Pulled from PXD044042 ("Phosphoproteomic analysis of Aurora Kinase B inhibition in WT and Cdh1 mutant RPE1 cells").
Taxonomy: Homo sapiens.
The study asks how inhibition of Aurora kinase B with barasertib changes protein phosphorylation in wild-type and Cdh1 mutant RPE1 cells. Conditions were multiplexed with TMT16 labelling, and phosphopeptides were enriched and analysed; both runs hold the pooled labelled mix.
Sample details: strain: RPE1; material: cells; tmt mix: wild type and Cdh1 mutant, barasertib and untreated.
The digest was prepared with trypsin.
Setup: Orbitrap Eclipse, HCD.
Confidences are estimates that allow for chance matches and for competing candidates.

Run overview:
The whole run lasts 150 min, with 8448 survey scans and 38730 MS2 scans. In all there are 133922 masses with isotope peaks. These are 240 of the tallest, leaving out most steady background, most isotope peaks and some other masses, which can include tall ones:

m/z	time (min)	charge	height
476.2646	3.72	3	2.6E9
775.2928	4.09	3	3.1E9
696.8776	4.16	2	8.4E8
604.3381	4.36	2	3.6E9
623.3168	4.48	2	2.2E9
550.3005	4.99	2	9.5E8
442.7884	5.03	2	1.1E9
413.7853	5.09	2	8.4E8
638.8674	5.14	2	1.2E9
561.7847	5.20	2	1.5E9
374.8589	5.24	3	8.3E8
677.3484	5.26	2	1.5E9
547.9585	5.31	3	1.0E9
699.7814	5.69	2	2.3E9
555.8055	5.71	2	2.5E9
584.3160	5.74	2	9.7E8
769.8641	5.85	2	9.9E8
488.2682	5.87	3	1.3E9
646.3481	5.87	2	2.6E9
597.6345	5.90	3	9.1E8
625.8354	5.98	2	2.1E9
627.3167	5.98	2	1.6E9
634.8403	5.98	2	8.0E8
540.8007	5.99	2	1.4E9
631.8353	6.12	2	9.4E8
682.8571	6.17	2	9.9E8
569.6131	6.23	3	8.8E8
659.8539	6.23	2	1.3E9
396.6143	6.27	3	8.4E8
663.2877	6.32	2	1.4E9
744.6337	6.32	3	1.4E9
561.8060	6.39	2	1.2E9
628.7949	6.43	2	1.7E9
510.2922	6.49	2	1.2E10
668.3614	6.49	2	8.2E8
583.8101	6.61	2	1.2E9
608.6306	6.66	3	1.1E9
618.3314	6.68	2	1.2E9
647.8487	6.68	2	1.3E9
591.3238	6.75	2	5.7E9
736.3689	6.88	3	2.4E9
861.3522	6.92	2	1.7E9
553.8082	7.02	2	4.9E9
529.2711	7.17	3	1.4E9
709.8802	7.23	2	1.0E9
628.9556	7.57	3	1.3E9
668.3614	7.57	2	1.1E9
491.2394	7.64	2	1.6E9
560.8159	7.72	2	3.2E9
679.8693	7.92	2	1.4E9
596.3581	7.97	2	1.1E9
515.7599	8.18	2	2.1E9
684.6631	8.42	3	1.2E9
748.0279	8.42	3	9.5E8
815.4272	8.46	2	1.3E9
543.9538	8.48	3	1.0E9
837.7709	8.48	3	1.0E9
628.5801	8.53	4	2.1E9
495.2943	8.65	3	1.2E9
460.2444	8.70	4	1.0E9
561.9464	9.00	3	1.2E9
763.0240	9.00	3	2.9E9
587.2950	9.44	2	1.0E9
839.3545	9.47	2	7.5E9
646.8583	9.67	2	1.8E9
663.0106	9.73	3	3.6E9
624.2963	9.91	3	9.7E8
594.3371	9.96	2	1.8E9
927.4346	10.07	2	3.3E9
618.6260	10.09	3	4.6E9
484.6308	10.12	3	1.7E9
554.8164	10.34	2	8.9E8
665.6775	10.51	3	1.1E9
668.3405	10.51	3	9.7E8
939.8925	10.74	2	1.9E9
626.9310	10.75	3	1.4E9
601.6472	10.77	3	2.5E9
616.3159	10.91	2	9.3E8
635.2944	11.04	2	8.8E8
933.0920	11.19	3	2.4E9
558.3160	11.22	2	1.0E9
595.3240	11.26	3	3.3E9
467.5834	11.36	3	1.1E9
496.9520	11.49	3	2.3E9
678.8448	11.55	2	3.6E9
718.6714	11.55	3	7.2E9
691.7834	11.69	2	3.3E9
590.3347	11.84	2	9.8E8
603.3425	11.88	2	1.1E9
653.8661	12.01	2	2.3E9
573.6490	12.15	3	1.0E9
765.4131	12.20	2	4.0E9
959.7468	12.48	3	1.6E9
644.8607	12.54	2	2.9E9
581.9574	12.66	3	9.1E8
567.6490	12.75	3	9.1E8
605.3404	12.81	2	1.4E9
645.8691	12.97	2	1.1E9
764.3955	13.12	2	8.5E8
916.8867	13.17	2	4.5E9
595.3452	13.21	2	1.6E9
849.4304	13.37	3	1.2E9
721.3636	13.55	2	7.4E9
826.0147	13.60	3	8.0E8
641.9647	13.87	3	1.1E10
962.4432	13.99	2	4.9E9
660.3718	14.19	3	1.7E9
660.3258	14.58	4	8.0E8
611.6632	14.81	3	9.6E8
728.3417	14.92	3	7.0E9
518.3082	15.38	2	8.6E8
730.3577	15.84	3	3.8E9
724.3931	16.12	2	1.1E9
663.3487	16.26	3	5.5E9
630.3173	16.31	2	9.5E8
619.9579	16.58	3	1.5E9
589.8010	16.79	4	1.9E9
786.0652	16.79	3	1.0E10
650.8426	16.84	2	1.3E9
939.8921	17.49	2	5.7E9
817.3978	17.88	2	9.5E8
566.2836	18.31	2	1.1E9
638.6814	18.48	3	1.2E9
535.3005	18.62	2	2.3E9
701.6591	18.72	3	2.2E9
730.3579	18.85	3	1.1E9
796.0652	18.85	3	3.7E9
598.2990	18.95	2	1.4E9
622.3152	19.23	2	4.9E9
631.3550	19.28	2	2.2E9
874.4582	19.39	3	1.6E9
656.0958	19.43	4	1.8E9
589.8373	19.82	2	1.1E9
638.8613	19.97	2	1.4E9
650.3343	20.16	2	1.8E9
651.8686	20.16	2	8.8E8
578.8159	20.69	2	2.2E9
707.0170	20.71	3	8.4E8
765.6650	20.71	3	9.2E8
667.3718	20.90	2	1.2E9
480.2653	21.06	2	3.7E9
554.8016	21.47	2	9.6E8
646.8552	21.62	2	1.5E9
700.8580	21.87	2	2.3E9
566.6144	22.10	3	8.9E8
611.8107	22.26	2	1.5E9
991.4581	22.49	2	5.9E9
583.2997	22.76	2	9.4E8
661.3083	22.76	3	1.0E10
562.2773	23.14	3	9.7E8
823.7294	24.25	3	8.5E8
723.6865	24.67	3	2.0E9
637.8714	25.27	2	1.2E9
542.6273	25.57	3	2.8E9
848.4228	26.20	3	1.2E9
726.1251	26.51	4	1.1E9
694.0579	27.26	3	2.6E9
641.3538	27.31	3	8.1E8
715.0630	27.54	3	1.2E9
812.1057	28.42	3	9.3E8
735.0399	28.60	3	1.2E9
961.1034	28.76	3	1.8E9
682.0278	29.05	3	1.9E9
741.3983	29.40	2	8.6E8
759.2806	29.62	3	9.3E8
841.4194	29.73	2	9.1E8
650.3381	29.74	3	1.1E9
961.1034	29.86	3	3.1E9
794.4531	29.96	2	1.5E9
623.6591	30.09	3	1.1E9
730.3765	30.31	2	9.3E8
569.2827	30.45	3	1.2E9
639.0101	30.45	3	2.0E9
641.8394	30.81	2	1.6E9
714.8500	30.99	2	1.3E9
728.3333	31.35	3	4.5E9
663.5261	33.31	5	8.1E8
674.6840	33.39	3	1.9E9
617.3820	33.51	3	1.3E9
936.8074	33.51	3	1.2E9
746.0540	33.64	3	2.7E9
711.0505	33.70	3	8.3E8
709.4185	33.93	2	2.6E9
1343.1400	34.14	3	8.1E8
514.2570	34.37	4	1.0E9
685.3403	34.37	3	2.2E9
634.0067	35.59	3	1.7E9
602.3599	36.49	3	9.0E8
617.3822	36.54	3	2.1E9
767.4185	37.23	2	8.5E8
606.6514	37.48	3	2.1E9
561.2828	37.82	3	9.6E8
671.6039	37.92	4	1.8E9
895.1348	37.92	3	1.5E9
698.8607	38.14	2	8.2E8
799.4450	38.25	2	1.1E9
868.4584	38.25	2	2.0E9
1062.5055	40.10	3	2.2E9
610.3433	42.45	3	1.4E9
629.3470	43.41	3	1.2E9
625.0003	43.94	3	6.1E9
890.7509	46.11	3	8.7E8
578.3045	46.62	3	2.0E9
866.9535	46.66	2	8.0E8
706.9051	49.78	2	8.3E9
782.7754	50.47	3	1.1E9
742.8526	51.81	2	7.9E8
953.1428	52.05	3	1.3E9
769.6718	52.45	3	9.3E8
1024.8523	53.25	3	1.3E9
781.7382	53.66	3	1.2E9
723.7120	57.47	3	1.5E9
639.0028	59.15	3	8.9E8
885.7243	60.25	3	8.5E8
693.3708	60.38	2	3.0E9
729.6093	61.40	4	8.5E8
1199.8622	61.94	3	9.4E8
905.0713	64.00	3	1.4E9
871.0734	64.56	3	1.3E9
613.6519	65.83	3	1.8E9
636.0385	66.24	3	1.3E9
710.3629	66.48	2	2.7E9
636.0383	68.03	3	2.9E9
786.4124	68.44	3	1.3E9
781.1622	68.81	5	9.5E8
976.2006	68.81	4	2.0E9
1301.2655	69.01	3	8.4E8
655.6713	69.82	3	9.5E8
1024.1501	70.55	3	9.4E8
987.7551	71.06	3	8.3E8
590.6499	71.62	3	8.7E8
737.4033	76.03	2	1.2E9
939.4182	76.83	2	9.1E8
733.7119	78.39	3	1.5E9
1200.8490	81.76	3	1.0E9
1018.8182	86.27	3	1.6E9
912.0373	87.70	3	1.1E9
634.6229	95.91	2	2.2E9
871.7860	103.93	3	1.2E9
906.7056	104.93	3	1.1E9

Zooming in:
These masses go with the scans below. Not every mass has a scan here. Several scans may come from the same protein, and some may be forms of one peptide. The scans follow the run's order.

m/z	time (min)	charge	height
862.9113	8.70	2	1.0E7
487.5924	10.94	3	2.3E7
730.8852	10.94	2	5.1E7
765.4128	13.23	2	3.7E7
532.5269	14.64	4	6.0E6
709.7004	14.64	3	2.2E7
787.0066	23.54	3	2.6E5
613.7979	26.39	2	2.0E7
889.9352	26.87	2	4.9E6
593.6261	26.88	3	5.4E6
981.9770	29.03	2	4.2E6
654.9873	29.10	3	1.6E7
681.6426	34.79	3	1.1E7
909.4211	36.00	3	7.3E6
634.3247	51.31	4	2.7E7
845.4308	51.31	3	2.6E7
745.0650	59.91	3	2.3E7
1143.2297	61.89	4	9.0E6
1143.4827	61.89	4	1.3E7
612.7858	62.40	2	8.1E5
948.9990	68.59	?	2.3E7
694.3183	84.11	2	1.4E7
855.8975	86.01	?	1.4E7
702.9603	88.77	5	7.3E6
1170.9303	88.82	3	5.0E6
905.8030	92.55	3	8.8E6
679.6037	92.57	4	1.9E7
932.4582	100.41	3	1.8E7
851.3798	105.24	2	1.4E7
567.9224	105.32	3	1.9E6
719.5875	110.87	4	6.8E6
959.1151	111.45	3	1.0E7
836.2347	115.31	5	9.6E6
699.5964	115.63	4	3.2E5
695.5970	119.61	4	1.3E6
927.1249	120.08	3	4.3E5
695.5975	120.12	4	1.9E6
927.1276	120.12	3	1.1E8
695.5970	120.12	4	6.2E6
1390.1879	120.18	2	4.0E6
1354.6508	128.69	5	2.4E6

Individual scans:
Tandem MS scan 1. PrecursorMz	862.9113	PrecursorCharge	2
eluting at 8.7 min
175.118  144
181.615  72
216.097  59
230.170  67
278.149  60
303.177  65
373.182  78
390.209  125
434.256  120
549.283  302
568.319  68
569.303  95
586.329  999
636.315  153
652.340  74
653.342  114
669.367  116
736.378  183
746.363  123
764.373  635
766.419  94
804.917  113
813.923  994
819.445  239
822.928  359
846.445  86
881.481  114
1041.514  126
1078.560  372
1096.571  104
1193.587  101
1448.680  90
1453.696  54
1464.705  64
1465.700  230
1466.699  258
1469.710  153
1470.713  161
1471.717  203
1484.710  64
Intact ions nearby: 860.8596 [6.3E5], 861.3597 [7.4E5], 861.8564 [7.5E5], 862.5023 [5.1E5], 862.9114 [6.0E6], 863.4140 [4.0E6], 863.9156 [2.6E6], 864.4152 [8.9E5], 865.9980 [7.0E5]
Explained peaks: y1 at 175.12, int SQ at 216.10, y2 at 303.18, y3-NH3 at 373.18, y3 at 390.21, b1 at 434.26, b2 at 549.28, y5-H2O at 568.32, y5-NH3 at 569.30, y5 at 586.33, b3 at 636.32, y6-H3PO4 at 669.37, a4 at 736.38, b4-H2O at 746.36, b4 at 764.37, y7-H3PO4 at 766.42, p-H3PO4 2+ at 813.92, b7-H3PO4 at 1041.51, y10-H3PO4 at 1078.56, y11-H3PO4 at 1193.59
Likeliest peptide: (tmtpro)-EDSQPPT(ph)PVSQR (99%)

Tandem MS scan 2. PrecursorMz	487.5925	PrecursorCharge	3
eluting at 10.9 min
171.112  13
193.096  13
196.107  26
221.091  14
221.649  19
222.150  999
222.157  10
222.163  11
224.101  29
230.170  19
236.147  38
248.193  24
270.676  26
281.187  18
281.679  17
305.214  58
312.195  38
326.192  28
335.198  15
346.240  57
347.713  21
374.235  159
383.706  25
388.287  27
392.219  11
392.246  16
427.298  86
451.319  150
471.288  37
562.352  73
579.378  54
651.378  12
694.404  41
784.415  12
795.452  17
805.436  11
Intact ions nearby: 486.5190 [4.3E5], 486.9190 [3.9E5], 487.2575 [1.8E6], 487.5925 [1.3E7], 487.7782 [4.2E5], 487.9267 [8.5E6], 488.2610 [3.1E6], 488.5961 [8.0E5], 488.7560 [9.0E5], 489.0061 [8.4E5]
Explained peaks: y2-NH3 2+ at 281.68, cleaved tag at 305.21, y1 at 451.32, b2-H3PO4 at 471.29, y2-NH3 at 562.35, y2 at 579.38, y3 at 694.40, b5-H3PO4 at 784.42, y4 at 795.45
Likeliest peptide: (tmtpro)-S(ph)PPTDQK(tmtpro) (98%)

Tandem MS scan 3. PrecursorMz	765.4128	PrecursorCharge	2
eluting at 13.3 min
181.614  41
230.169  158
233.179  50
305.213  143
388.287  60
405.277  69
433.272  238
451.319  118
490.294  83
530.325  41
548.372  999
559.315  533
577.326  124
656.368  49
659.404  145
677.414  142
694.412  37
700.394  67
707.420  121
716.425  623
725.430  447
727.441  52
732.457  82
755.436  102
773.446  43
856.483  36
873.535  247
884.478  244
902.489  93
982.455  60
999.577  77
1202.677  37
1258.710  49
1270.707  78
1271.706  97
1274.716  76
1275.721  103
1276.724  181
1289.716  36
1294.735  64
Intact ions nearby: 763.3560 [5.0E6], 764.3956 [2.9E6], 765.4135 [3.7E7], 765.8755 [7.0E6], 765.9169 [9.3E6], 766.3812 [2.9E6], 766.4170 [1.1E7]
Explained peaks: cleaved tag at 305.21, a1 at 405.28, b1 at 433.27, y1 at 451.32, b2 at 490.29, y2 at 548.37, b3-H3PO4 at 559.32, b4-H3PO4 at 656.37, y3-H2O at 659.40, y3 at 677.41, p-H3PO4 2+ at 716.43, b5-H3PO4 at 755.44, y5 at 873.54, b6-H3PO4 at 884.48, b6 at 982.46, y7-H3PO4 at 999.58
Likeliest peptide: (tmtpro)-QGS(ph)PVEPK(tmtpro) (99%)

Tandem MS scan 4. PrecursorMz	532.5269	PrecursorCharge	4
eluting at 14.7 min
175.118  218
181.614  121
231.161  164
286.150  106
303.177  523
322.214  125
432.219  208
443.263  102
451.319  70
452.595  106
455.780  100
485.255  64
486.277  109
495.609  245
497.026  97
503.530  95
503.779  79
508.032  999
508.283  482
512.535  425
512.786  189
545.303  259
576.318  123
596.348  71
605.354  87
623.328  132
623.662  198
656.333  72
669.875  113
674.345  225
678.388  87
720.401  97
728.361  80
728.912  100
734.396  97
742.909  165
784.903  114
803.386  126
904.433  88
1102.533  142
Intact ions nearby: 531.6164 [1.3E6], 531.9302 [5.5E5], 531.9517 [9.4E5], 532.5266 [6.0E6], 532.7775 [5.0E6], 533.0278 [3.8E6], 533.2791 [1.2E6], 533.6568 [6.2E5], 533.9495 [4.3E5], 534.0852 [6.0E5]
Explained peaks: y1 at 175.12, b1 2+ at 231.16, y2-NH3 at 286.15, y2 at 303.18, b3-H3PO4 2+ at 322.21, y3 at 432.22, b9 3+ at 485.26, p-H3PO4 4+ at 508.03, p-H3PO4 4+ 13C at 508.28, y4 at 545.30, y5-H2O at 656.33, y5 at 674.35, b9-H3PO4 2+ at 678.39, y12-H3PO4 2+ at 728.36, b10-H3PO4 2+ at 742.91, y13-H3PO4 2+ at 784.90, y6 at 803.39, y7 at 904.43, y9 at 1102.53
Likeliest peptide: (tmtpro)-RLS(ph)QRPTTEELEQR (98%)

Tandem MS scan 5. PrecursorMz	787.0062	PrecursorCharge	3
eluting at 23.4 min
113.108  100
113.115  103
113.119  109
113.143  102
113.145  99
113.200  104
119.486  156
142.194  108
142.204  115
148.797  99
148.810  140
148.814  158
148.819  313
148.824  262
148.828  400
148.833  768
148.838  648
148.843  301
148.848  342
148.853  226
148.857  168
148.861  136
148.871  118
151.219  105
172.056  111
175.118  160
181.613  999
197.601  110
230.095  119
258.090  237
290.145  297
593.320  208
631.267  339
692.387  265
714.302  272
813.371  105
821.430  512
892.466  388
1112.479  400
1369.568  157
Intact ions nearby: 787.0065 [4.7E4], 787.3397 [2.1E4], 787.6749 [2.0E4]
Explained peaks: y1 at 175.12, y2 at 290.15, b4 at 593.32, y5 at 631.27, b5 at 692.39, y6-H3PO4 at 714.30, y7-H3PO4 at 813.37, b6 at 821.43, b7 at 892.47, y10-H3PO4 at 1112.48, y12-H3PO4 at 1369.57
Likeliest peptide: (tmtpro)-GGSSVEAPC(cam)PSDVT(ph)PEDDR (98%)

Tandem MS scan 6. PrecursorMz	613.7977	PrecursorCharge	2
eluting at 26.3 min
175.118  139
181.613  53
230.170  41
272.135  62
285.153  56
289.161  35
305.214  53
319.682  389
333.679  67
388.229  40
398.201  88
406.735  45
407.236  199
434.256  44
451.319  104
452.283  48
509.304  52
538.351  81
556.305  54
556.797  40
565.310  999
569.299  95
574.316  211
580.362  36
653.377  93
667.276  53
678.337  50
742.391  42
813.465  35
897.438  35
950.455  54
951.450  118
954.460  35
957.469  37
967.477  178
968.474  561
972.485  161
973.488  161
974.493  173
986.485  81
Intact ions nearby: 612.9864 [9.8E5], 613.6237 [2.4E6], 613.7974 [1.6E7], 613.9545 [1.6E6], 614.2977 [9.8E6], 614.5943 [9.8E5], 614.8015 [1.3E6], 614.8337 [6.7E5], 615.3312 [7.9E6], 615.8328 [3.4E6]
Explained peaks: y1 at 175.12, y2-NH3 at 272.14, y2 at 289.16, cleaved tag at 305.21, y3 at 388.23, b1 at 452.28, b2 at 509.30
Likeliest peptide: (tmtpro)-FGYS(ph)VNR (50%); alternatively (tmtpro)-FGY(ph)SVNR (35%)
Localization is not certain.

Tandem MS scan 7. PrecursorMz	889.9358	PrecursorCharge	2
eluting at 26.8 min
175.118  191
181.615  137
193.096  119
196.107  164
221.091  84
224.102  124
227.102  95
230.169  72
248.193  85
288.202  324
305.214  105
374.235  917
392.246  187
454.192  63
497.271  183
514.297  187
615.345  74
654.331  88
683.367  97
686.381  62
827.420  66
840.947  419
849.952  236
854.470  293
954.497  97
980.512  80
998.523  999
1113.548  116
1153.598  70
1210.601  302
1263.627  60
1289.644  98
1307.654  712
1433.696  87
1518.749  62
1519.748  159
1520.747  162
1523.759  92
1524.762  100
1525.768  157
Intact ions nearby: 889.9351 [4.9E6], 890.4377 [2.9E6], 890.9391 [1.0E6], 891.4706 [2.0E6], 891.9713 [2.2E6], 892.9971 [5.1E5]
Explained peaks: y1 at 175.12, int PE at 227.10, y2 at 288.20, cleaved tag at 305.21, int PPDGS at 454.19, y4-NH3 at 497.27, y4 at 514.30, y5 at 615.35, y13 2+ at 654.33, b4-H3PO4 at 683.37, y6 at 686.38, b6-H3PO4 at 827.42, p-H3PO4 2+ at 840.95, y8 at 854.47, y10-H2O at 980.51, y10 at 998.52, y11 at 1113.55, y12 at 1210.60, y13-H2O at 1289.64, y13 at 1307.65
Likeliest peptide: (tmtpro)-S(ph)PPDGSPAATPEIR (99%)

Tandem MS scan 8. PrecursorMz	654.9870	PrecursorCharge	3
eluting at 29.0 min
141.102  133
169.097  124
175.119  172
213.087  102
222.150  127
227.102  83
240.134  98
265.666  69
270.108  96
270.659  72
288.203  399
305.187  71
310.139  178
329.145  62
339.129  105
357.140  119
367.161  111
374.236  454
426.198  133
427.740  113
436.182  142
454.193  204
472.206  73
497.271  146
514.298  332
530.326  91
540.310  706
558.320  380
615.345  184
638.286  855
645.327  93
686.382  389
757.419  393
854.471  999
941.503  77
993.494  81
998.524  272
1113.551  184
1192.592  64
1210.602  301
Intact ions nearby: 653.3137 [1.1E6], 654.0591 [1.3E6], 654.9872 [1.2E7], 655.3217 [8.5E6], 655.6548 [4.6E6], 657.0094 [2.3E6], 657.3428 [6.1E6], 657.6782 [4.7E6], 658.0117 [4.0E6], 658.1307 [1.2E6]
Relative to scan 7, the neutral mass is about 184.08 Da heavier. Recurring here: that scan's y2, y4, y5, y6, y8, y10, y11 and y12.
Explained peaks: int PA-CO at 141.10, int PA at 169.10, y1 at 175.12, int PD at 213.09, int PE at 227.10, int PAA at 240.13, int PDG at 270.11, y2 at 288.20, int PPD at 310.14, int PDGS at 357.14, int PPDG at 367.16, y8 2+ at 427.74, int PPDGS at 454.19, y4-NH3 at 497.27, y4 at 514.30, b3-H3PO4 at 558.32, y5 at 615.35, b3-H2O at 638.29, y13-H2O 2+ at 645.33, y6 at 686.38, y7 at 757.42, y8 at 854.47, y9 at 941.50, y10 at 998.52, y11 at 1113.55, y12-H2O at 1192.59, y12 at 1210.60
Likeliest peptide: (tmtpro)-S(ph)PSPPDGSPAATPEIR (99%)

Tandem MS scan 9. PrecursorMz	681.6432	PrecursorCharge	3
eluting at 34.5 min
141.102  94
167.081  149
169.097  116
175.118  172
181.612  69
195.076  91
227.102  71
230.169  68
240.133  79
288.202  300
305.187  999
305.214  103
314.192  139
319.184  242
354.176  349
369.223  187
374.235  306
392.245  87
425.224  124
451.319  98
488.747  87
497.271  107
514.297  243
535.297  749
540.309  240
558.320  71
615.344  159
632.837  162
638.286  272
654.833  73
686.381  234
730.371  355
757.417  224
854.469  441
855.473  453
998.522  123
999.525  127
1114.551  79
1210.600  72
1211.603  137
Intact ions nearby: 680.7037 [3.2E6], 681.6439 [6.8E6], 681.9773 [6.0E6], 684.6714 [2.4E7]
Against scan 8, the neutral mass is about 79.97 Da heavier. Shared peaks include that scan's y2, y4, y5, y6, y7, y8, y10 and y12.
Explained peaks: y1 at 175.12, int PAA at 240.13, y2 at 288.20, cleaved tag at 305.21, y4-NH3 at 497.27, y4 at 514.30, y5 at 615.34, b3-H3PO4 at 638.29, y6 at 686.38, y7 at 757.42, y8 at 854.47, y8 13C at 855.47, y10 at 998.52, y10 13C at 999.53, y12 at 1210.60
Likeliest peptide: (tmtpro)-S(ph)PS(ph)PPDGSPAATPEIR (90%)

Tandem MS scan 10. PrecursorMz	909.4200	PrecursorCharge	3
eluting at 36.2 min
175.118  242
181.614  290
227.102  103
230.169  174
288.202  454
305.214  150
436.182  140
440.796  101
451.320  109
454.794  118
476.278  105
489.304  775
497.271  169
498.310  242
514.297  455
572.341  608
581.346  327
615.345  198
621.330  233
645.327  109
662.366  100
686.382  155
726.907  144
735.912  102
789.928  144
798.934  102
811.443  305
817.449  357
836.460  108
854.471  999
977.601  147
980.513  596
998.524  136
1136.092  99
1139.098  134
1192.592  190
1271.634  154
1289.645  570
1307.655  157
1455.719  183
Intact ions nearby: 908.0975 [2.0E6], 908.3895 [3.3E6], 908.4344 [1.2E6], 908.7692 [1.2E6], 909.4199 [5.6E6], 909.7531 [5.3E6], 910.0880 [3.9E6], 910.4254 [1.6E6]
Explained peaks: no assignments
Likeliest peptide: unassigned

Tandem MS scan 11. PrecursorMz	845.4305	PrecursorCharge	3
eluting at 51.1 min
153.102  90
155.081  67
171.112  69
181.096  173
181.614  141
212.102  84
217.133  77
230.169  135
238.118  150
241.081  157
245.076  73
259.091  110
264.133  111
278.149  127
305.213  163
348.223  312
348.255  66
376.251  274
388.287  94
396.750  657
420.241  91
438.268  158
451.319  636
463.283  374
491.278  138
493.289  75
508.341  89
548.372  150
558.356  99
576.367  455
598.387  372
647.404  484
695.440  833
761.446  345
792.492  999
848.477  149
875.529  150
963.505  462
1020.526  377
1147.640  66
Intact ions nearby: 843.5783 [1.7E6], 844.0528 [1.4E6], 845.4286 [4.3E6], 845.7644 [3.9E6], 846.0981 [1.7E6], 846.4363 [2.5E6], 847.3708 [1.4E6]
Explained peaks: int GP at 155.08, cleaved tag at 305.21, y3 2+ at 348.22, a1 at 348.26, b1 at 376.25, y4 2+ at 396.75, y5-H3PO4 2+ at 438.27, y1 at 451.32, b2 at 463.28, a3 at 548.37, b3-H2O at 558.36, b3 at 576.37, y2 at 598.39, b4 at 647.40, y3 at 695.44, b5 at 761.45, y4 at 792.49, b6 at 848.48, y5-H3PO4 at 875.53, b7 at 963.51, b8 at 1020.53, y8-H3PO4 at 1147.64
Likeliest peptide: (tmtpro)-ASIANSDGPTAGSQT(ph)PPFK(tmtpro) (95%)

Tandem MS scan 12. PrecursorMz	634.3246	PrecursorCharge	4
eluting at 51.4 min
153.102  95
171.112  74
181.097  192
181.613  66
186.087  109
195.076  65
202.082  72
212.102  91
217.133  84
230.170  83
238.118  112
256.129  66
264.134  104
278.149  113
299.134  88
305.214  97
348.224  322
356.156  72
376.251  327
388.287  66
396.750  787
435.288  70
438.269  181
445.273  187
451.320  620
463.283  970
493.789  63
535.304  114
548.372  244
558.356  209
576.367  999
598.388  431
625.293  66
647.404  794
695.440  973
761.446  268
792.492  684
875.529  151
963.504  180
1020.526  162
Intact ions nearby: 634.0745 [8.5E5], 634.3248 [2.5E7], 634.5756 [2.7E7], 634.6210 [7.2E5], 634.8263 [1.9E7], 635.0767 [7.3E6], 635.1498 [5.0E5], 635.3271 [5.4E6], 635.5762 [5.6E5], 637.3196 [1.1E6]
Same neutral mass as scan 11, at another charge and at about the same time. Shared peaks include that scan's b7, b8, y1, y2, y3, y3 2+, y4 and y4 2+.
Explained peaks: int AN at 186.09, int NS at 202.08, int GPT-H2O at 238.12, int GPT at 256.13, cleaved tag at 305.21, y3 2+ at 348.22, b1 at 376.25, y4 2+ at 396.75, a2 at 435.29, y5-H3PO4 2+ at 438.27, b2-H2O at 445.27, y1 at 451.32, b2 at 463.28, a3 at 548.37, b3-H2O at 558.36, b3 at 576.37, y2 at 598.39, b4 at 647.40, y3 at 695.44, b5 at 761.45, y4 at 792.49, y5-H3PO4 at 875.53, b7 at 963.50, b8 at 1020.53
Likeliest peptide: (tmtpro)-ASIANSDGPTAGSQT(ph)PPFK(tmtpro) (95%)

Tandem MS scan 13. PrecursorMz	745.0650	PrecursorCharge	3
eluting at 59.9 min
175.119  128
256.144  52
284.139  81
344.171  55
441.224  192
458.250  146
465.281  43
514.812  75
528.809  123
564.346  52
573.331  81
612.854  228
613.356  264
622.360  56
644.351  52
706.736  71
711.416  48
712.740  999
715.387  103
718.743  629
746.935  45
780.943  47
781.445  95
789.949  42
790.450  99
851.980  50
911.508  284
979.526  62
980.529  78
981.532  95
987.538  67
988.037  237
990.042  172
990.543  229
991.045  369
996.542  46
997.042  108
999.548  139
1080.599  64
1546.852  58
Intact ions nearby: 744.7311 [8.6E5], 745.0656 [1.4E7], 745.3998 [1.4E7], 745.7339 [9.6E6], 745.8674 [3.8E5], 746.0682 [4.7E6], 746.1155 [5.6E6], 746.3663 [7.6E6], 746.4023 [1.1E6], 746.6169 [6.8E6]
Explained peaks: y1 at 175.12, y2-NH3 at 344.17, y3-NH3 at 441.22, y3 at 458.25, b6 2+ at 528.81, b2-NH3 at 573.33, b8-H3PO4 2+ at 612.85, b8-H3PO4 2+ 13C at 613.36, y5 at 644.35, y6 at 715.39, b12-H3PO4 2+ at 789.95, y8 at 911.51, y9-H3PO4 at 980.53, y9-H3PO4 13C at 981.53
Likeliest peptide: (tmtpro)-ERPLQQVS(ph)PVASVPWR (99%)

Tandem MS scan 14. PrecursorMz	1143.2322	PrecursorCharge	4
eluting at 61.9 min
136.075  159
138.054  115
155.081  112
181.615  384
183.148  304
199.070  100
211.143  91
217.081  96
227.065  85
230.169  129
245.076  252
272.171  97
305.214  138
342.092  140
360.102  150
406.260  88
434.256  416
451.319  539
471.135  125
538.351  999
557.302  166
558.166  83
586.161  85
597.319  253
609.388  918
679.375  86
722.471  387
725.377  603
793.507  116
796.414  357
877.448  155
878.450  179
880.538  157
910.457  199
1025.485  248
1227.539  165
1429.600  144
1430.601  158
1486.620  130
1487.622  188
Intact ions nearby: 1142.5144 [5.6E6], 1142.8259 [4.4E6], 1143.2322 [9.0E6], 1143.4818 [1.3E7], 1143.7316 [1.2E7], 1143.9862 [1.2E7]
Explained peaks: immonium Y at 136.08, int GP at 155.08, int PI-CO at 183.15, int TD-H2O at 199.07, int PI at 211.14, int TD at 217.08, int DE-H2O at 227.07, int DE at 245.08, cleaved tag at 305.21, int DDE-H2O at 342.09, int DDE at 360.10, a1 at 406.26, b1 at 434.26, y1 at 451.32, y2 at 538.35, b2 at 597.32, y3 at 609.39, y4 at 722.47, b3 at 725.38, y5 at 793.51, b4 at 796.41, y6 at 880.54, b5 at 910.46, b6 at 1025.49, b8 at 1227.54, b10 at 1429.60, b10 13C at 1430.60, b11 at 1486.62, b11 13C at 1487.62
Likeliest peptide: (tmtpro)-EYQANDSDSDGPILYTDDEDEDEDEDGS(ph)GESALASK(tmtpro) (65%); alternatively (tmtpro)-EYQANDSDSDGPILYT(ph)DDEDEDEDEDGSGESALASK(tmtpro) (20%)
Localization is not certain.

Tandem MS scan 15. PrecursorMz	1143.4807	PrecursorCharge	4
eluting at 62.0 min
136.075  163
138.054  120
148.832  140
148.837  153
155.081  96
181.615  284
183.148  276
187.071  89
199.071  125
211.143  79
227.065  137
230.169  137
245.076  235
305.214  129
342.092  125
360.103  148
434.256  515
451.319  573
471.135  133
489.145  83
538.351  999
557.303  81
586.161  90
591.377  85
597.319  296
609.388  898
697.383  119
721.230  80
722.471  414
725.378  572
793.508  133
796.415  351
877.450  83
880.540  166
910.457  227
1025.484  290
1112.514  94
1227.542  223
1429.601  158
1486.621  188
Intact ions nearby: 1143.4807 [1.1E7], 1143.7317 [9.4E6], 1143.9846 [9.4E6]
Explained peaks: immonium Y at 136.08, int GP at 155.08, int PI-CO at 183.15, int GE at 187.07, int PI at 211.14, int DE-H2O at 227.07, int DE at 245.08, cleaved tag at 305.21, int DDE-H2O at 342.09, int DDE at 360.10, b1 at 434.26, y1 at 451.32, int DEDE at 489.15, y2 at 538.35, y3-H2O at 591.38, b2 at 597.32, y3 at 609.39, a3 at 697.38, y4 at 722.47, b3 at 725.38, y5 at 793.51, b4 at 796.42, y6 at 880.54, b5 at 910.46, b6 at 1025.48, b7 at 1112.51, b8 at 1227.54, b10 at 1429.60, b11 at 1486.62
Likeliest peptide: (tmtpro)-EYQANDSDSDGPILYTDDEDEDEDEDGS(ph)GESALASK(tmtpro) selected as M+1 (65%); alternatively (tmtpro)-EYQANDSDSDGPILYT(ph)DDEDEDEDEDGSGESALASK(tmtpro) selected as M+1 (20%)
Localization is not certain.

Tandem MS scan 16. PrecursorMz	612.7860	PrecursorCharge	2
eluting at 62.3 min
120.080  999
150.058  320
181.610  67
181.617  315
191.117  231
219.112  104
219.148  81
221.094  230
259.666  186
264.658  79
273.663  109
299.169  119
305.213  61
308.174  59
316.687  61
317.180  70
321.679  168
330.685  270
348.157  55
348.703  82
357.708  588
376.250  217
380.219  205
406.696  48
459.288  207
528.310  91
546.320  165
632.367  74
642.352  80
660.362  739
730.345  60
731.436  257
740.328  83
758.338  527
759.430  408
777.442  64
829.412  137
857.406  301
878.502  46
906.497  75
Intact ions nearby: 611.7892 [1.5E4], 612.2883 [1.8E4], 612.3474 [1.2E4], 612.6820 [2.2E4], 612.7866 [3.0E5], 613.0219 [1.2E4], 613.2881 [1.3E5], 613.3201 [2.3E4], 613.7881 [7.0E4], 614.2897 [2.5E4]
Explained peaks: immonium F at 120.08, y1 at 150.06, int FA-CO at 191.12, int FA at 219.11, y2 at 221.09, cleaved tag at 305.21, b1 at 376.25, b2-H3PO4 at 459.29, b3-H3PO4 at 546.32, b4-H3PO4 at 660.36, a4 at 730.35, b4-H2O at 740.33, b4 at 758.34, b5-H3PO4 at 759.43, a5 at 829.41, b5 at 857.41, b6-H3PO4 at 906.50
Likeliest peptide: (tmtpro)-AT(ph)SNVFAM (95%)

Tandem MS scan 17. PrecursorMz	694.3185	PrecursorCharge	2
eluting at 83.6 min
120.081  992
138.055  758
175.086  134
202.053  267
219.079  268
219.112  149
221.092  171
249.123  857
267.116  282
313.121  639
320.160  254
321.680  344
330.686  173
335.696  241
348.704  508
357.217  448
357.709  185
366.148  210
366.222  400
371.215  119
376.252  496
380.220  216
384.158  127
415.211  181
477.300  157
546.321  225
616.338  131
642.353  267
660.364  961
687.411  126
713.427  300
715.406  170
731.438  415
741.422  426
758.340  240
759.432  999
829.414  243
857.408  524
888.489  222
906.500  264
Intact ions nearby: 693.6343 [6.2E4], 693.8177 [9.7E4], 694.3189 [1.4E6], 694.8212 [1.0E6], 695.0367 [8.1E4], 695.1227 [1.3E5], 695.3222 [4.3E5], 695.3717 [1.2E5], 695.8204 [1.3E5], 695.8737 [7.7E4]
Compared with scan 16, this peptide measures about 163.07 Da heavier. The peaks in common include scan 16's b1, b4 and b5. Moved by the same mass: that scan's y1 to 313.12 (y2 here), y2 to 384.16 (y3 here).
Explained peaks: immonium F at 120.08, y2-CH4SO at 249.12, y2 at 313.12, y3-CH4SO at 320.16, y3-H2O at 366.15, b1 at 376.25, y3 at 384.16, b2 at 477.30, b3-H3PO4 at 546.32, b4-H3PO4 at 660.36, b4 at 758.34, b5-H3PO4 at 759.43, a5 at 829.41, b5 at 857.41, b6-H3PO4 at 906.50
Likeliest peptide: (tmtpro)-ATS(ph)NVFAM(ox)F (98%)

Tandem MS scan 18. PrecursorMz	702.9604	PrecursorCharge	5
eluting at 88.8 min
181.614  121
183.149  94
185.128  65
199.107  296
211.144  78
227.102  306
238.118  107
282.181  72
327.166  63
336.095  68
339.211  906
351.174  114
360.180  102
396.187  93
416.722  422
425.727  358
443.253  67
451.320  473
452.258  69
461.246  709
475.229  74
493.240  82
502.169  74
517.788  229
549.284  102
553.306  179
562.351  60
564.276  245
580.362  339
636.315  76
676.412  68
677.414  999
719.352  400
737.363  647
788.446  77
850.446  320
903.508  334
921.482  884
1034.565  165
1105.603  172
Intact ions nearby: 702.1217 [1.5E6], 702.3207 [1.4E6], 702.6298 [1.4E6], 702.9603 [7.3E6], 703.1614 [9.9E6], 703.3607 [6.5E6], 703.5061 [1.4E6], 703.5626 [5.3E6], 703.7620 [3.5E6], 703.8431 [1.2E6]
Explained peaks: int PL-CO at 183.15, int LA at 185.13, int TP at 199.11, int PL at 211.14, int PE at 227.10, int PLA at 282.18, int PSAA at 327.17, y3 2+ at 339.21, y5-H2O 2+ at 443.25, y1 at 451.32, y5 2+ at 452.26, b2 at 549.28, y2-H2O at 562.35, y2 at 580.36, b3 at 636.32, y3 at 677.41, b4-H2O at 719.35, b4 at 737.36, y4-H2O at 788.45, b5 at 850.45, y5 at 903.51, b6 at 921.48, b7 at 1034.57, b8 at 1105.60
Likeliest peptide: (tmtpro)-EDSTLALAVGSES(ph)PLATPASPSAAPEPEK(tmtpro) (30%); alternatively (tmtpro)-EDSTLALAVGSESPLATPAS(ph)PSAAPEPEK(tmtpro) (25%); alternatively (tmtpro)-EDSTLALAVGSESPLAT(ph)PASPSAAPEPEK(tmtpro) (15%); alternatively (tmtpro)-EDSTLALAVGS(ph)ESPLATPASPSAAPEPEK(tmtpro) (10%)
Localization is not certain.

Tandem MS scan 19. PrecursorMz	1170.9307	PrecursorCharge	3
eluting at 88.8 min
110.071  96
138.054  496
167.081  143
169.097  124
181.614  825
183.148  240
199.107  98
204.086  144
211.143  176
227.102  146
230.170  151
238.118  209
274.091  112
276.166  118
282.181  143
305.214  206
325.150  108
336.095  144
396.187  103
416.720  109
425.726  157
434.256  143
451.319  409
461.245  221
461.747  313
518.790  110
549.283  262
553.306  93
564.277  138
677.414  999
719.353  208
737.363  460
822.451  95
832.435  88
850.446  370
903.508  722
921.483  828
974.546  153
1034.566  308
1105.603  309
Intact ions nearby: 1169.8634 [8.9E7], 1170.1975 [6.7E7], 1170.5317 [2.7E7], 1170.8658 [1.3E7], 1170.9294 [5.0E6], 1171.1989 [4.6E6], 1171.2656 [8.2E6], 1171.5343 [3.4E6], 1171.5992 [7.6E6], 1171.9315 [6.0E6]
Explained peaks: int PA at 169.10, int PL-CO at 183.15, int TP at 199.11, int PL at 211.14, int PE at 227.10, int PLA at 282.18, cleaved tag at 305.21, int PAS(ph) at 336.10, b1 at 434.26, y1 at 451.32, b2 at 549.28, y3 at 677.41, b4-H2O at 719.35, b4 at 737.36, a5 at 822.45, b5-H2O at 832.44, b5 at 850.45, y5 at 903.51, b6 at 921.48, y6 at 974.55, b7 at 1034.57, b8 at 1105.60
Likeliest peptide: (tmtpro)-EDSTLALAVGSESPLATPAS(ph)PSAAPEPEK(tmtpro) (30%); alternatively (tmtpro)-EDSTLALAVGSES(ph)PLATPASPSAAPEPEK(tmtpro) (25%); alternatively (tmtpro)-EDSTLALAVGSESPLAT(ph)PASPSAAPEPEK(tmtpro) (15%); alternatively (tmtpro)-EDSTLALAVGS(ph)ESPLATPASPSAAPEPEK(tmtpro) (10%)
Localization is not certain.

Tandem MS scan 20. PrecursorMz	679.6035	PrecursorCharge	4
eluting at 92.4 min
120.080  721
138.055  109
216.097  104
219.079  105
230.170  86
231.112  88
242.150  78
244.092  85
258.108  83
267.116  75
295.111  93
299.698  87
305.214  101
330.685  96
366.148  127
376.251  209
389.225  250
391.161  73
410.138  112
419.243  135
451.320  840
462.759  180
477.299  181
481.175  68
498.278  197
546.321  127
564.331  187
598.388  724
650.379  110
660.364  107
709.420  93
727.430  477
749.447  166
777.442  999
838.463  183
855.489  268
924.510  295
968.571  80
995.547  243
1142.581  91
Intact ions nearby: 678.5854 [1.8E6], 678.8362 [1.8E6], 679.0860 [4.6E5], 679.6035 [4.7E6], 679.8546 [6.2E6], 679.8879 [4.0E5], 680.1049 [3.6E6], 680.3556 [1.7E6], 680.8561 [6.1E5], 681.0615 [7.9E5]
Explained peaks: immonium F at 120.08, int QS at 216.10, int AM(ox) at 219.08, int QI at 242.15, int DQ at 244.09, int QE at 258.11, int M(ox)F-CO at 267.12, int M(ox)F at 295.11, y2 2+ at 299.70, cleaved tag at 305.21, int FAM(ox) at 366.15, b1 at 376.25, int FDQ at 391.16, int M(ox)FD at 410.14, y4-H2O 2+ at 419.24, y1 at 451.32, b2 at 477.30, int AM(ox)FD at 481.18, b3-H2O at 546.32, b3 at 564.33, y2 at 598.39, b4-H2O at 660.36, y3-H2O at 709.42, y3 at 727.43, a5 at 749.45, b5 at 777.44, y4-NH3 at 838.46, y4 at 855.49, b6 at 924.51, y5 at 968.57, b7 at 995.55, b8 at 1142.58
Likeliest peptide: (tmtpro)-ATSNVFAM(ox)FDQSQIQEFK(tmtpro) (99%)

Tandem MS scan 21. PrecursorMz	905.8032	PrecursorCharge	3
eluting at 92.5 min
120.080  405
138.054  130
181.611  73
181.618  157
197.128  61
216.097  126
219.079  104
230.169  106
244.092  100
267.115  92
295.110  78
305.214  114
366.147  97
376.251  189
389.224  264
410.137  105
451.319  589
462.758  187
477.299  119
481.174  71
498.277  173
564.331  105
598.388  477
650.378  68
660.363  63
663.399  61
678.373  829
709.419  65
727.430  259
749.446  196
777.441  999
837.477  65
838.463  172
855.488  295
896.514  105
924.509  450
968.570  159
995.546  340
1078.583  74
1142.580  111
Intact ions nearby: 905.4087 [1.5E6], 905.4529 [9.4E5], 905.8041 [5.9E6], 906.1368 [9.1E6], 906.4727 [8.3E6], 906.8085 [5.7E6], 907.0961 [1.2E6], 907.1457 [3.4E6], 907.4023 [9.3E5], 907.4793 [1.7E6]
Same neutral mass as scan 20, in a different charge state and at about the same time. Shared peaks include that scan's b6, b7, b8, y1, y2, y3, y4 and y5.
Explained peaks: immonium F at 120.08, int QS at 216.10, int AM(ox) at 219.08, int DQ at 244.09, int M(ox)F-CO at 267.12, int M(ox)F at 295.11, cleaved tag at 305.21, int FAM(ox) at 366.15, b1 at 376.25, int M(ox)FD at 410.14, y1 at 451.32, b2 at 477.30, int AM(ox)FD at 481.17, b3 at 564.33, y2 at 598.39, a4 at 650.38, b4-H2O at 660.36, b4 at 678.37, y3-H2O at 709.42, y3 at 727.43, a5 at 749.45, b5 at 777.44, y4-H2O at 837.48, y4-NH3 at 838.46, y4 at 855.49, a6 at 896.51, b6 at 924.51, y5 at 968.57, b7 at 995.55, b8-CH4SO at 1078.58, b8 at 1142.58
Likeliest peptide: (tmtpro)-ATSNVFAM(ox)FDQSQIQEFK(tmtpro) (99%)

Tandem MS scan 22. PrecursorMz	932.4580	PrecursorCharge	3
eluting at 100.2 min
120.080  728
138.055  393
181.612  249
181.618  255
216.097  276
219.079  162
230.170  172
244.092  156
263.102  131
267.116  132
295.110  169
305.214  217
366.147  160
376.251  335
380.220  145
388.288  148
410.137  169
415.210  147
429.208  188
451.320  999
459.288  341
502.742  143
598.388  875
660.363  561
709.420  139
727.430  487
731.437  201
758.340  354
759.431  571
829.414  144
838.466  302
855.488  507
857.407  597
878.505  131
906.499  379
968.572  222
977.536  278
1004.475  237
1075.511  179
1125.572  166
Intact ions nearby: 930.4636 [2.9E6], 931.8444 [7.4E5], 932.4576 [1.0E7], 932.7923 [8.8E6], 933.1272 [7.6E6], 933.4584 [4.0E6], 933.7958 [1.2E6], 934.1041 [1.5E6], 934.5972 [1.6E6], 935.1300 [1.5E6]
Compared with scan 21, this peptide measures about 79.96 Da heavier. Shared peaks include that scan's b1, y1, y2, y3, y4 and y5. Moved by the same mass: that scan's b4 to 758.34, b5 to 857.41, b6 to 1004.48, b7 to 1075.51.
Explained peaks: immonium F at 120.08, int QS at 216.10, int AM(ox) at 219.08, int DQ at 244.09, int FD at 263.10, int M(ox)F-CO at 267.12, int M(ox)F at 295.11, cleaved tag at 305.21, int FAM(ox) at 366.15, b1 at 376.25, int M(ox)FD at 410.14, y1 at 451.32, b2-H3PO4 at 459.29, y2 at 598.39, b4-H3PO4 at 660.36, y3-H2O at 709.42, y3 at 727.43, b4 at 758.34, b5-H3PO4 at 759.43, a5 at 829.41, y4-NH3 at 838.47, y4 at 855.49, b5 at 857.41, b6-H3PO4 at 906.50, y5 at 968.57, b7-H3PO4 at 977.54, b6 at 1004.48, b7 at 1075.51
Likeliest peptide: (tmtpro)-AT(ph)SNVFAM(ox)FDQSQIQEFK(tmtpro) (60%); alternatively (tmtpro)-ATS(ph)NVFAM(ox)FDQSQIQEFK(tmtpro) (35%)
Localization is not certain.

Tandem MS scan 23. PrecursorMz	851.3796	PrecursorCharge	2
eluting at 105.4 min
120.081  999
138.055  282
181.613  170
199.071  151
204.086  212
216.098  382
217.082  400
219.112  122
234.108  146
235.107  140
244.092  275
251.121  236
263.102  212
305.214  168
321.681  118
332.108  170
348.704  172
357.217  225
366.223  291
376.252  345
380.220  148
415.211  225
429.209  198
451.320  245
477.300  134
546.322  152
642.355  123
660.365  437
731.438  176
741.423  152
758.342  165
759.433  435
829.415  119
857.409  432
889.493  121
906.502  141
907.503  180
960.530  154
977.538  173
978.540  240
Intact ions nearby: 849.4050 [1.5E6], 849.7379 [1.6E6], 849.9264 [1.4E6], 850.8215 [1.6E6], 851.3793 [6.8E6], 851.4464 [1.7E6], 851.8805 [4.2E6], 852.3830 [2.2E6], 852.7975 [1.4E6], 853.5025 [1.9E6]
Compared with scan 16, this peptide measures about 477.19 Da heavier. The peaks in common include scan 16's b1, b4 and b5.
Explained peaks: immonium F at 120.08, y2-H2O at 216.10, y2-NH3 at 217.08, int FA at 219.11, y2 at 234.11, int FD-CO at 235.11, int DQ at 244.09, int FD at 263.10, cleaved tag at 305.21, y3-NH3 at 332.11, b1 at 376.25, b2 at 477.30, b3-H3PO4 at 546.32, b4-H3PO4 at 660.37, b4 at 758.34, b5-H3PO4 at 759.43, a5 at 829.42, b5 at 857.41, b6-H3PO4 at 906.50, b7-H3PO4 at 977.54
Likeliest peptide: (tmtpro)-ATS(ph)NVFAMFDQS (98%)

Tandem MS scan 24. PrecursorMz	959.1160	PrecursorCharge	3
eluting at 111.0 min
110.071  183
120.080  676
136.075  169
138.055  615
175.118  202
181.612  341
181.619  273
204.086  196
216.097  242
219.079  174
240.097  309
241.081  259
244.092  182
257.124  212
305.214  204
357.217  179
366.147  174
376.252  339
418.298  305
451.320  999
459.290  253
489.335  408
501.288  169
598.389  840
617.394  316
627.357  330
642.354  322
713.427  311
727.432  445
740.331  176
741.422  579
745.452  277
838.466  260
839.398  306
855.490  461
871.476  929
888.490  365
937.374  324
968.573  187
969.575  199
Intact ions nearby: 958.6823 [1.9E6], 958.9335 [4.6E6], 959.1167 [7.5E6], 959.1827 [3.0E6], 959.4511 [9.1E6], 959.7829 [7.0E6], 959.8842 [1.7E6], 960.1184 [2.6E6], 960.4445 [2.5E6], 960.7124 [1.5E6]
Relative to scan 21, the neutral mass is about 159.94 Da heavier. Shared peaks include scan 21's b1, y1, y2, y3, y4 and y5. Shifted by that mass: scan 21's b5 to 937.37.
Explained peaks: immonium F at 120.08, cleaved tag at 305.21, int FAM(ox) at 366.15, b1 at 376.25, y1 at 451.32, b2-H3PO4 at 459.29, y2 at 598.39, y3 at 727.43, b4-H3PO4 at 740.33, y4-NH3 at 838.47, b5-H3PO4 at 839.40, y4 at 855.49, b5 at 937.37, y5 at 968.57, y5 13C at 969.58
Likeliest peptide: (tmtpro)-AT(ph)S(ph)NVFAM(ox)FDQSQIQEFK(tmtpro) (99%)

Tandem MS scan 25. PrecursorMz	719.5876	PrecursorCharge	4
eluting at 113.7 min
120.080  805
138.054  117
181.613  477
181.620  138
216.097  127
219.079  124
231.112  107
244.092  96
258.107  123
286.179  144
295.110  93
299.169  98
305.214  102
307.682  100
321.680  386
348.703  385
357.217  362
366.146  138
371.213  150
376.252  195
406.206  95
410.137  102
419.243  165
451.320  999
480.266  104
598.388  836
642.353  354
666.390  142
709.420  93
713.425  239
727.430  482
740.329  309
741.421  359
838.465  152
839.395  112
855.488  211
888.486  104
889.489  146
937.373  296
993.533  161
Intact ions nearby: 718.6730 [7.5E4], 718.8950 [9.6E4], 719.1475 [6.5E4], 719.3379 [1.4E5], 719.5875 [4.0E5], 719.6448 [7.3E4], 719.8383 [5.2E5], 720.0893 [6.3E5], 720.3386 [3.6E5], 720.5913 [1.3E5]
Same neutral mass as scan 24, at another charge, but 3 min later. Recurring here: scan 24's b1, b5, y1, y2, y3 and y4.
Explained peaks: immonium F at 120.08, int QS at 216.10, int AM(ox) at 219.08, int DQ at 244.09, int QE at 258.11, int M(ox)F at 295.11, cleaved tag at 305.21, int FAM(ox) at 366.15, b1 at 376.25, int M(ox)FD at 410.14, y4-H2O 2+ at 419.24, y1 at 451.32, y2 at 598.39, y3-H2O at 709.42, y3 at 727.43, b4-H3PO4 at 740.33, y4-NH3 at 838.47, b5-H3PO4 at 839.40, y4 at 855.49, b5 at 937.37
Likeliest peptide: (tmtpro)-AT(ph)S(ph)NVFAM(ox)FDQSQIQEFK(tmtpro) (90%)

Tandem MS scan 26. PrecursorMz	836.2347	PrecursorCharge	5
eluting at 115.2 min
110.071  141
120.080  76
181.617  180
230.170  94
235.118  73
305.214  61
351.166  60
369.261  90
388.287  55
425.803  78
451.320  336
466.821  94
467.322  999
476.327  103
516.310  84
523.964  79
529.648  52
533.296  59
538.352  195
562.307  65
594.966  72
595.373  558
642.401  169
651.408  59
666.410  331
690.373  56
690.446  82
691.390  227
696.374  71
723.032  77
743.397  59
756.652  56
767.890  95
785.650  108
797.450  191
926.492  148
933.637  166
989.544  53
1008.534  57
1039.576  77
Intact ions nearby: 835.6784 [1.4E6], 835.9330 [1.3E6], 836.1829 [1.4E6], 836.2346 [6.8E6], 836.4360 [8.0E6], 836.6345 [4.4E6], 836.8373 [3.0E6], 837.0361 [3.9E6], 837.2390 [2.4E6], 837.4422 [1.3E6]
Explained peaks: immonium H at 110.07, int PH at 235.12, cleaved tag at 305.21, b1 2+ at 369.26, b2 2+ at 425.80, y1 at 451.32, b3-H3PO4 2+ at 467.32, b3 2+ at 516.31, y2 at 538.35, y3 at 595.37, y4 at 666.41, b7-H3PO4 2+ at 691.39, y5 at 797.45, y6 at 926.49, b3-H3PO4 at 933.64, y7 at 1039.58
Likeliest peptide: (tmtpro)-K(tmtpro)IT(ph)PPSS(ph)PHSLTSTLVSLGHEEALEMAGSK(tmtpro) (40%); alternatively (tmtpro)-K(tmtpro)IT(ph)PPSSPHS(ph)LTSTLVSLGHEEALEMAGSK(tmtpro) (10%); alternatively (tmtpro)-K(tmtpro)IT(ph)PPS(ph)SPHSLTSTLVSLGHEEALEMAGSK(tmtpro) (10%); alternatively (tmtpro)-K(tmtpro)IT(ph)PPSSPHSLTS(ph)TLVSLGHEEALEMAGSK(tmtpro) (5%)
Localization is not certain.

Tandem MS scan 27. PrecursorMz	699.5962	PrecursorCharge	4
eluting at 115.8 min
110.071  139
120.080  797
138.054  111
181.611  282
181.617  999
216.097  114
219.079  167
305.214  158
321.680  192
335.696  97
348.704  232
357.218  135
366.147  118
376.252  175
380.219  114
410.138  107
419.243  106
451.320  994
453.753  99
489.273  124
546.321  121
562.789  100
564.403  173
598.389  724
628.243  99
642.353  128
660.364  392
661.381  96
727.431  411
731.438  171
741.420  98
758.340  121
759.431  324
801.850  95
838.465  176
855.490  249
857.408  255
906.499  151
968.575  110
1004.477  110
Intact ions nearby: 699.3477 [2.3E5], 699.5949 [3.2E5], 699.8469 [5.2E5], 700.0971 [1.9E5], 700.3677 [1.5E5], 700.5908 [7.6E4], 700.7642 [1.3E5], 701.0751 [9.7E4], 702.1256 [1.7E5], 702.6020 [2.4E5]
Relative to scan 25, the neutral mass is about 79.97 Da lighter. The peaks in common include that scan's b1, y1, y2, y3 and y4. Shifted by that mass: scan 25's b5 to 857.41.
Explained peaks: immonium F at 120.08, int QS at 216.10, int AM(ox) at 219.08, cleaved tag at 305.21, int FAM(ox) at 366.15, b1 at 376.25, int M(ox)FD at 410.14, y4-H2O 2+ at 419.24, y1 at 451.32, b3-H3PO4 at 546.32, y2 at 598.39, b4-H3PO4 at 660.36, y3 at 727.43, b4 at 758.34, b5-H3PO4 at 759.43, y4-NH3 at 838.47, y4 at 855.49, b5 at 857.41, b6-H3PO4 at 906.50, y5 at 968.58, b6 at 1004.48
Likeliest peptide: (tmtpro)-ATS(ph)NVFAM(ox)FDQSQIQEFK(tmtpro) (60%); alternatively (tmtpro)-AT(ph)SNVFAM(ox)FDQSQIQEFK(tmtpro) (35%)
Localization is not certain.

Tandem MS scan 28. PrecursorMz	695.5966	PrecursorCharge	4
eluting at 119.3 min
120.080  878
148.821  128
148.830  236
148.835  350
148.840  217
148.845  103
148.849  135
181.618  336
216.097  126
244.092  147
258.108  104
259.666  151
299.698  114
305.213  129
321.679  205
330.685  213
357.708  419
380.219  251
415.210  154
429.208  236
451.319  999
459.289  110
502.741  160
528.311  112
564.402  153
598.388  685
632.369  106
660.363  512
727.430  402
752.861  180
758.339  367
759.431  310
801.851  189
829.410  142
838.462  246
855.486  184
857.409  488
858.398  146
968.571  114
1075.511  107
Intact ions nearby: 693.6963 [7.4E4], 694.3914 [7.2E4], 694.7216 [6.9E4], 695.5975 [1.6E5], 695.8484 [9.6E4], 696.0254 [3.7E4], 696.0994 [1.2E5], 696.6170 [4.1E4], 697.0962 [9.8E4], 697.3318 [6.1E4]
Relative to scan 25, this peptide measures about 95.96 Da lighter. Shared peaks include that scan's y1, y2, y3 and y4.
Explained peaks: immonium F at 120.08, int QS at 216.10, int DQ at 244.09, int QE at 258.11, y2 2+ at 299.70, cleaved tag at 305.21, y1 at 451.32, b2-H3PO4 at 459.29, y2 at 598.39, b4-H3PO4 at 660.36, y3 at 727.43, b4 at 758.34, b5-H3PO4 at 759.43, a5 at 829.41, y4-NH3 at 838.46, y4 at 855.49, b5 at 857.41, y5 at 968.57, b7 at 1075.51
Likeliest peptide: (tmtpro)-AT(ph)SNVFAMFDQSQIQEFK(tmtpro) (65%); alternatively (tmtpro)-ATS(ph)NVFAMFDQSQIQEFK(tmtpro) (30%)
Localization is not certain.

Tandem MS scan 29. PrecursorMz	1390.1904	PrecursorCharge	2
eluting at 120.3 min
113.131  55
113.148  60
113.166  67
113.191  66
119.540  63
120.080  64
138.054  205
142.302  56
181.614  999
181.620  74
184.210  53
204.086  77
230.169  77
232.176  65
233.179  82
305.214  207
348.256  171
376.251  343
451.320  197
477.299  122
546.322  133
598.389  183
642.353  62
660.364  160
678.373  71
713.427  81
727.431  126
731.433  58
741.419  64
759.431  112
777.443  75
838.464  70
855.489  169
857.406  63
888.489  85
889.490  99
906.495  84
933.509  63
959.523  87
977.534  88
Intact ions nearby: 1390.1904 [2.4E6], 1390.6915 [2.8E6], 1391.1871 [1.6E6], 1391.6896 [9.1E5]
Compared with scan 25, this peptide measures about 95.96 Da lighter. Shared peaks include scan 25's b1, y1, y2, y3 and y4.
Explained peaks: immonium F at 120.08, cleaved tag at 305.21, a1 at 348.26, b1 at 376.25, y1 at 451.32, b2 at 477.30, b3-H3PO4 at 546.32, y2 at 598.39, b4-H3PO4 at 660.36, y3 at 727.43, b5-H3PO4 at 759.43, y4-NH3 at 838.46, y4 at 855.49, b5 at 857.41, b6-H3PO4 at 906.50, b7-H3PO4 at 977.53
Likeliest peptide: (tmtpro)-ATS(ph)NVFAMFDQSQIQEFK(tmtpro) (98%)

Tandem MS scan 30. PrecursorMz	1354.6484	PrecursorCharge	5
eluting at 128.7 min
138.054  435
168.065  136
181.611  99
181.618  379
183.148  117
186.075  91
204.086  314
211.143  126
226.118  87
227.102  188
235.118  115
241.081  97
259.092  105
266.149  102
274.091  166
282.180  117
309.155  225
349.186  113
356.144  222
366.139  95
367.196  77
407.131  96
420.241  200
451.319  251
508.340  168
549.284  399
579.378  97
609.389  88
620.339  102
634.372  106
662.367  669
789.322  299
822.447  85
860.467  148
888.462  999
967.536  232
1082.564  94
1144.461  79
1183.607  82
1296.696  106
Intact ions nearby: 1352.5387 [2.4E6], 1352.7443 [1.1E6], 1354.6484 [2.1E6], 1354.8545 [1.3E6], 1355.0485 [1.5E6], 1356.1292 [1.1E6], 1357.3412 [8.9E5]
Explained peaks: no assignments
Likeliest peptide: no confident match

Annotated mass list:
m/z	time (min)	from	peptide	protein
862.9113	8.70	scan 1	(tmtpro)-EDSQPPT(ph)PVSQR	DPF2
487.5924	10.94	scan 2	(tmtpro)-S(ph)PPTDQK(tmtpro)	KIAA1671
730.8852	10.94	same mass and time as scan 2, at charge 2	(tmtpro)-S(ph)PPTDQK(tmtpro)	KIAA1671
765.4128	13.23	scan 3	(tmtpro)-QGS(ph)PVEPK(tmtpro)	KIAA1671
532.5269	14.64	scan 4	(tmtpro)-RLS(ph)QRPTTEELEQR	PHACTR2
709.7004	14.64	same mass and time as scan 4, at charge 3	(tmtpro)-RLS(ph)QRPTTEELEQR	PHACTR2
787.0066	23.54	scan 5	(tmtpro)-GGSSVEAPC(cam)PSDVT(ph)PEDDR	KIAA1671
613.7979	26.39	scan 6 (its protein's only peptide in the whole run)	(tmtpro)-FGYS(ph)VNR (site uncertain)	NOP16 (rests on one peptide)
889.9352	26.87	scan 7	(tmtpro)-S(ph)PPDGSPAATPEIR	BIN1
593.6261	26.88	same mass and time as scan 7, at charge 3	(tmtpro)-S(ph)PPDGSPAATPEIR	BIN1
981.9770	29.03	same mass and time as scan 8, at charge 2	(tmtpro)-S(ph)PSPPDGSPAATPEIR	BIN1
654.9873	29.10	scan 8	(tmtpro)-S(ph)PSPPDGSPAATPEIR	BIN1
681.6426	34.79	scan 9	(tmtpro)-S(ph)PS(ph)PPDGSPAATPEIR	BIN1
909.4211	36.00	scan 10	unknown	-
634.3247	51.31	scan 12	(tmtpro)-ASIANSDGPTAGSQT(ph)PPFK(tmtpro)	PHACTR2
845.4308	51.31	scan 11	(tmtpro)-ASIANSDGPTAGSQT(ph)PPFK(tmtpro)	PHACTR2
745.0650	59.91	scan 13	(tmtpro)-ERPLQQVS(ph)PVASVPWR	KIAA1671
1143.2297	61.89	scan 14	(tmtpro)-EYQANDSDSDGPILYTDDEDEDEDEDGS(ph)GESALASK(tmtpro) (site uncertain)	PHACTR2
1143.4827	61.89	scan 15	(tmtpro)-EYQANDSDSDGPILYTDDEDEDEDEDGS(ph)GESALASK(tmtpro) selected as M+1 (site uncertain)	PHACTR2
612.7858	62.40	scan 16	(tmtpro)-AT(ph)SNVFAM	MYL12A (or a close relative)
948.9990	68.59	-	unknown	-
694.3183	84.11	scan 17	(tmtpro)-ATS(ph)NVFAM(ox)F	MYL12A (or a close relative)
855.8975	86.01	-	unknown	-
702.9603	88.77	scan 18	(tmtpro)-EDSTLALAVGSES(ph)PLATPASPSAAPEPEK(tmtpro) (site uncertain)	KIAA1671
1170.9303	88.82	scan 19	(tmtpro)-EDSTLALAVGSESPLATPAS(ph)PSAAPEPEK(tmtpro) (only a guess)	KIAA1671, if the peptide is right
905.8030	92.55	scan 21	(tmtpro)-ATSNVFAM(ox)FDQSQIQEFK(tmtpro)	MYL12A (or a close relative)
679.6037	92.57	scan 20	(tmtpro)-ATSNVFAM(ox)FDQSQIQEFK(tmtpro)	MYL12A (or a close relative)
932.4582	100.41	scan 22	(tmtpro)-AT(ph)SNVFAM(ox)FDQSQIQEFK(tmtpro) (site uncertain)	MYL12A (or a close relative)
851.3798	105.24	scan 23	(tmtpro)-ATS(ph)NVFAMFDQS	MYL12A (or a close relative)
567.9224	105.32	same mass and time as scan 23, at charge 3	(tmtpro)-ATS(ph)NVFAMFDQS	MYL12A (or a close relative)
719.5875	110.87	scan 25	(tmtpro)-AT(ph)S(ph)NVFAM(ox)FDQSQIQEFK(tmtpro)	MYL12A (or a close relative)
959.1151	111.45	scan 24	(tmtpro)-AT(ph)S(ph)NVFAM(ox)FDQSQIQEFK(tmtpro)	MYL12A (or a close relative)
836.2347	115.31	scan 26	(tmtpro)-K(tmtpro)IT(ph)PPSS(ph)PHSLTSTLVSLGHEEALEMAGSK(tmtpro) (only a guess)	KIAA1671, if the peptide is right
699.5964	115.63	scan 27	(tmtpro)-ATS(ph)NVFAM(ox)FDQSQIQEFK(tmtpro) (site uncertain)	MYL12A (or a close relative)
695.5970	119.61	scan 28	(tmtpro)-AT(ph)SNVFAMFDQSQIQEFK(tmtpro) (site uncertain)	MYL12A (or a close relative)
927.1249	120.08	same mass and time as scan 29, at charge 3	(tmtpro)-ATS(ph)NVFAMFDQSQIQEFK(tmtpro)	MYL12A (or a close relative)
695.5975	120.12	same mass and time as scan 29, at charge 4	(tmtpro)-ATS(ph)NVFAMFDQSQIQEFK(tmtpro)	MYL12A (or a close relative)
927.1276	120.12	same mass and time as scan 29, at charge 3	(tmtpro)-ATS(ph)NVFAMFDQSQIQEFK(tmtpro)	MYL12A (or a close relative)
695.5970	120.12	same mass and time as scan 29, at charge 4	(tmtpro)-ATS(ph)NVFAMFDQSQIQEFK(tmtpro)	MYL12A (or a close relative)
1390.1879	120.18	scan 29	(tmtpro)-ATS(ph)NVFAMFDQSQIQEFK(tmtpro)	MYL12A (or a close relative)
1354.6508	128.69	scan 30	unknown	-

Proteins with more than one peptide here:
- Scans 2, 3, 5, 13 and 18: 5 peptides of Uncharacterized protein KIAA1671 (KIAA1671, Q9BY89). These scans cover residues 446-474, 587-605, 1017-1024, 1366-1372 and 1481-1496 of its 1806 residues. Scans 19 and 26 may belong here too.
- Scans 4, 11, 12, 14 and 15: 3 peptides of Phosphatase and actin regulator 2 (PHACTR2, O75167). These scans cover residues 11-29, 437-472 and 520-533 of its 634 residues.
- Scans 7, 8 and 9: 2 peptides of Myc box-dependent-interacting protein 1 (BIN1, O00499). These scans cover residues 296-311 of its 593 residues.
- Scans 16, 17, 20, 21, 22, 23, 24, 25, 27, 28 and 29: 4 peptides of Myosin regulatory light chain 12A (MYL12A, P19105). These scans cover residues 17-34 of its 171 residues. Each could also come from a close relative.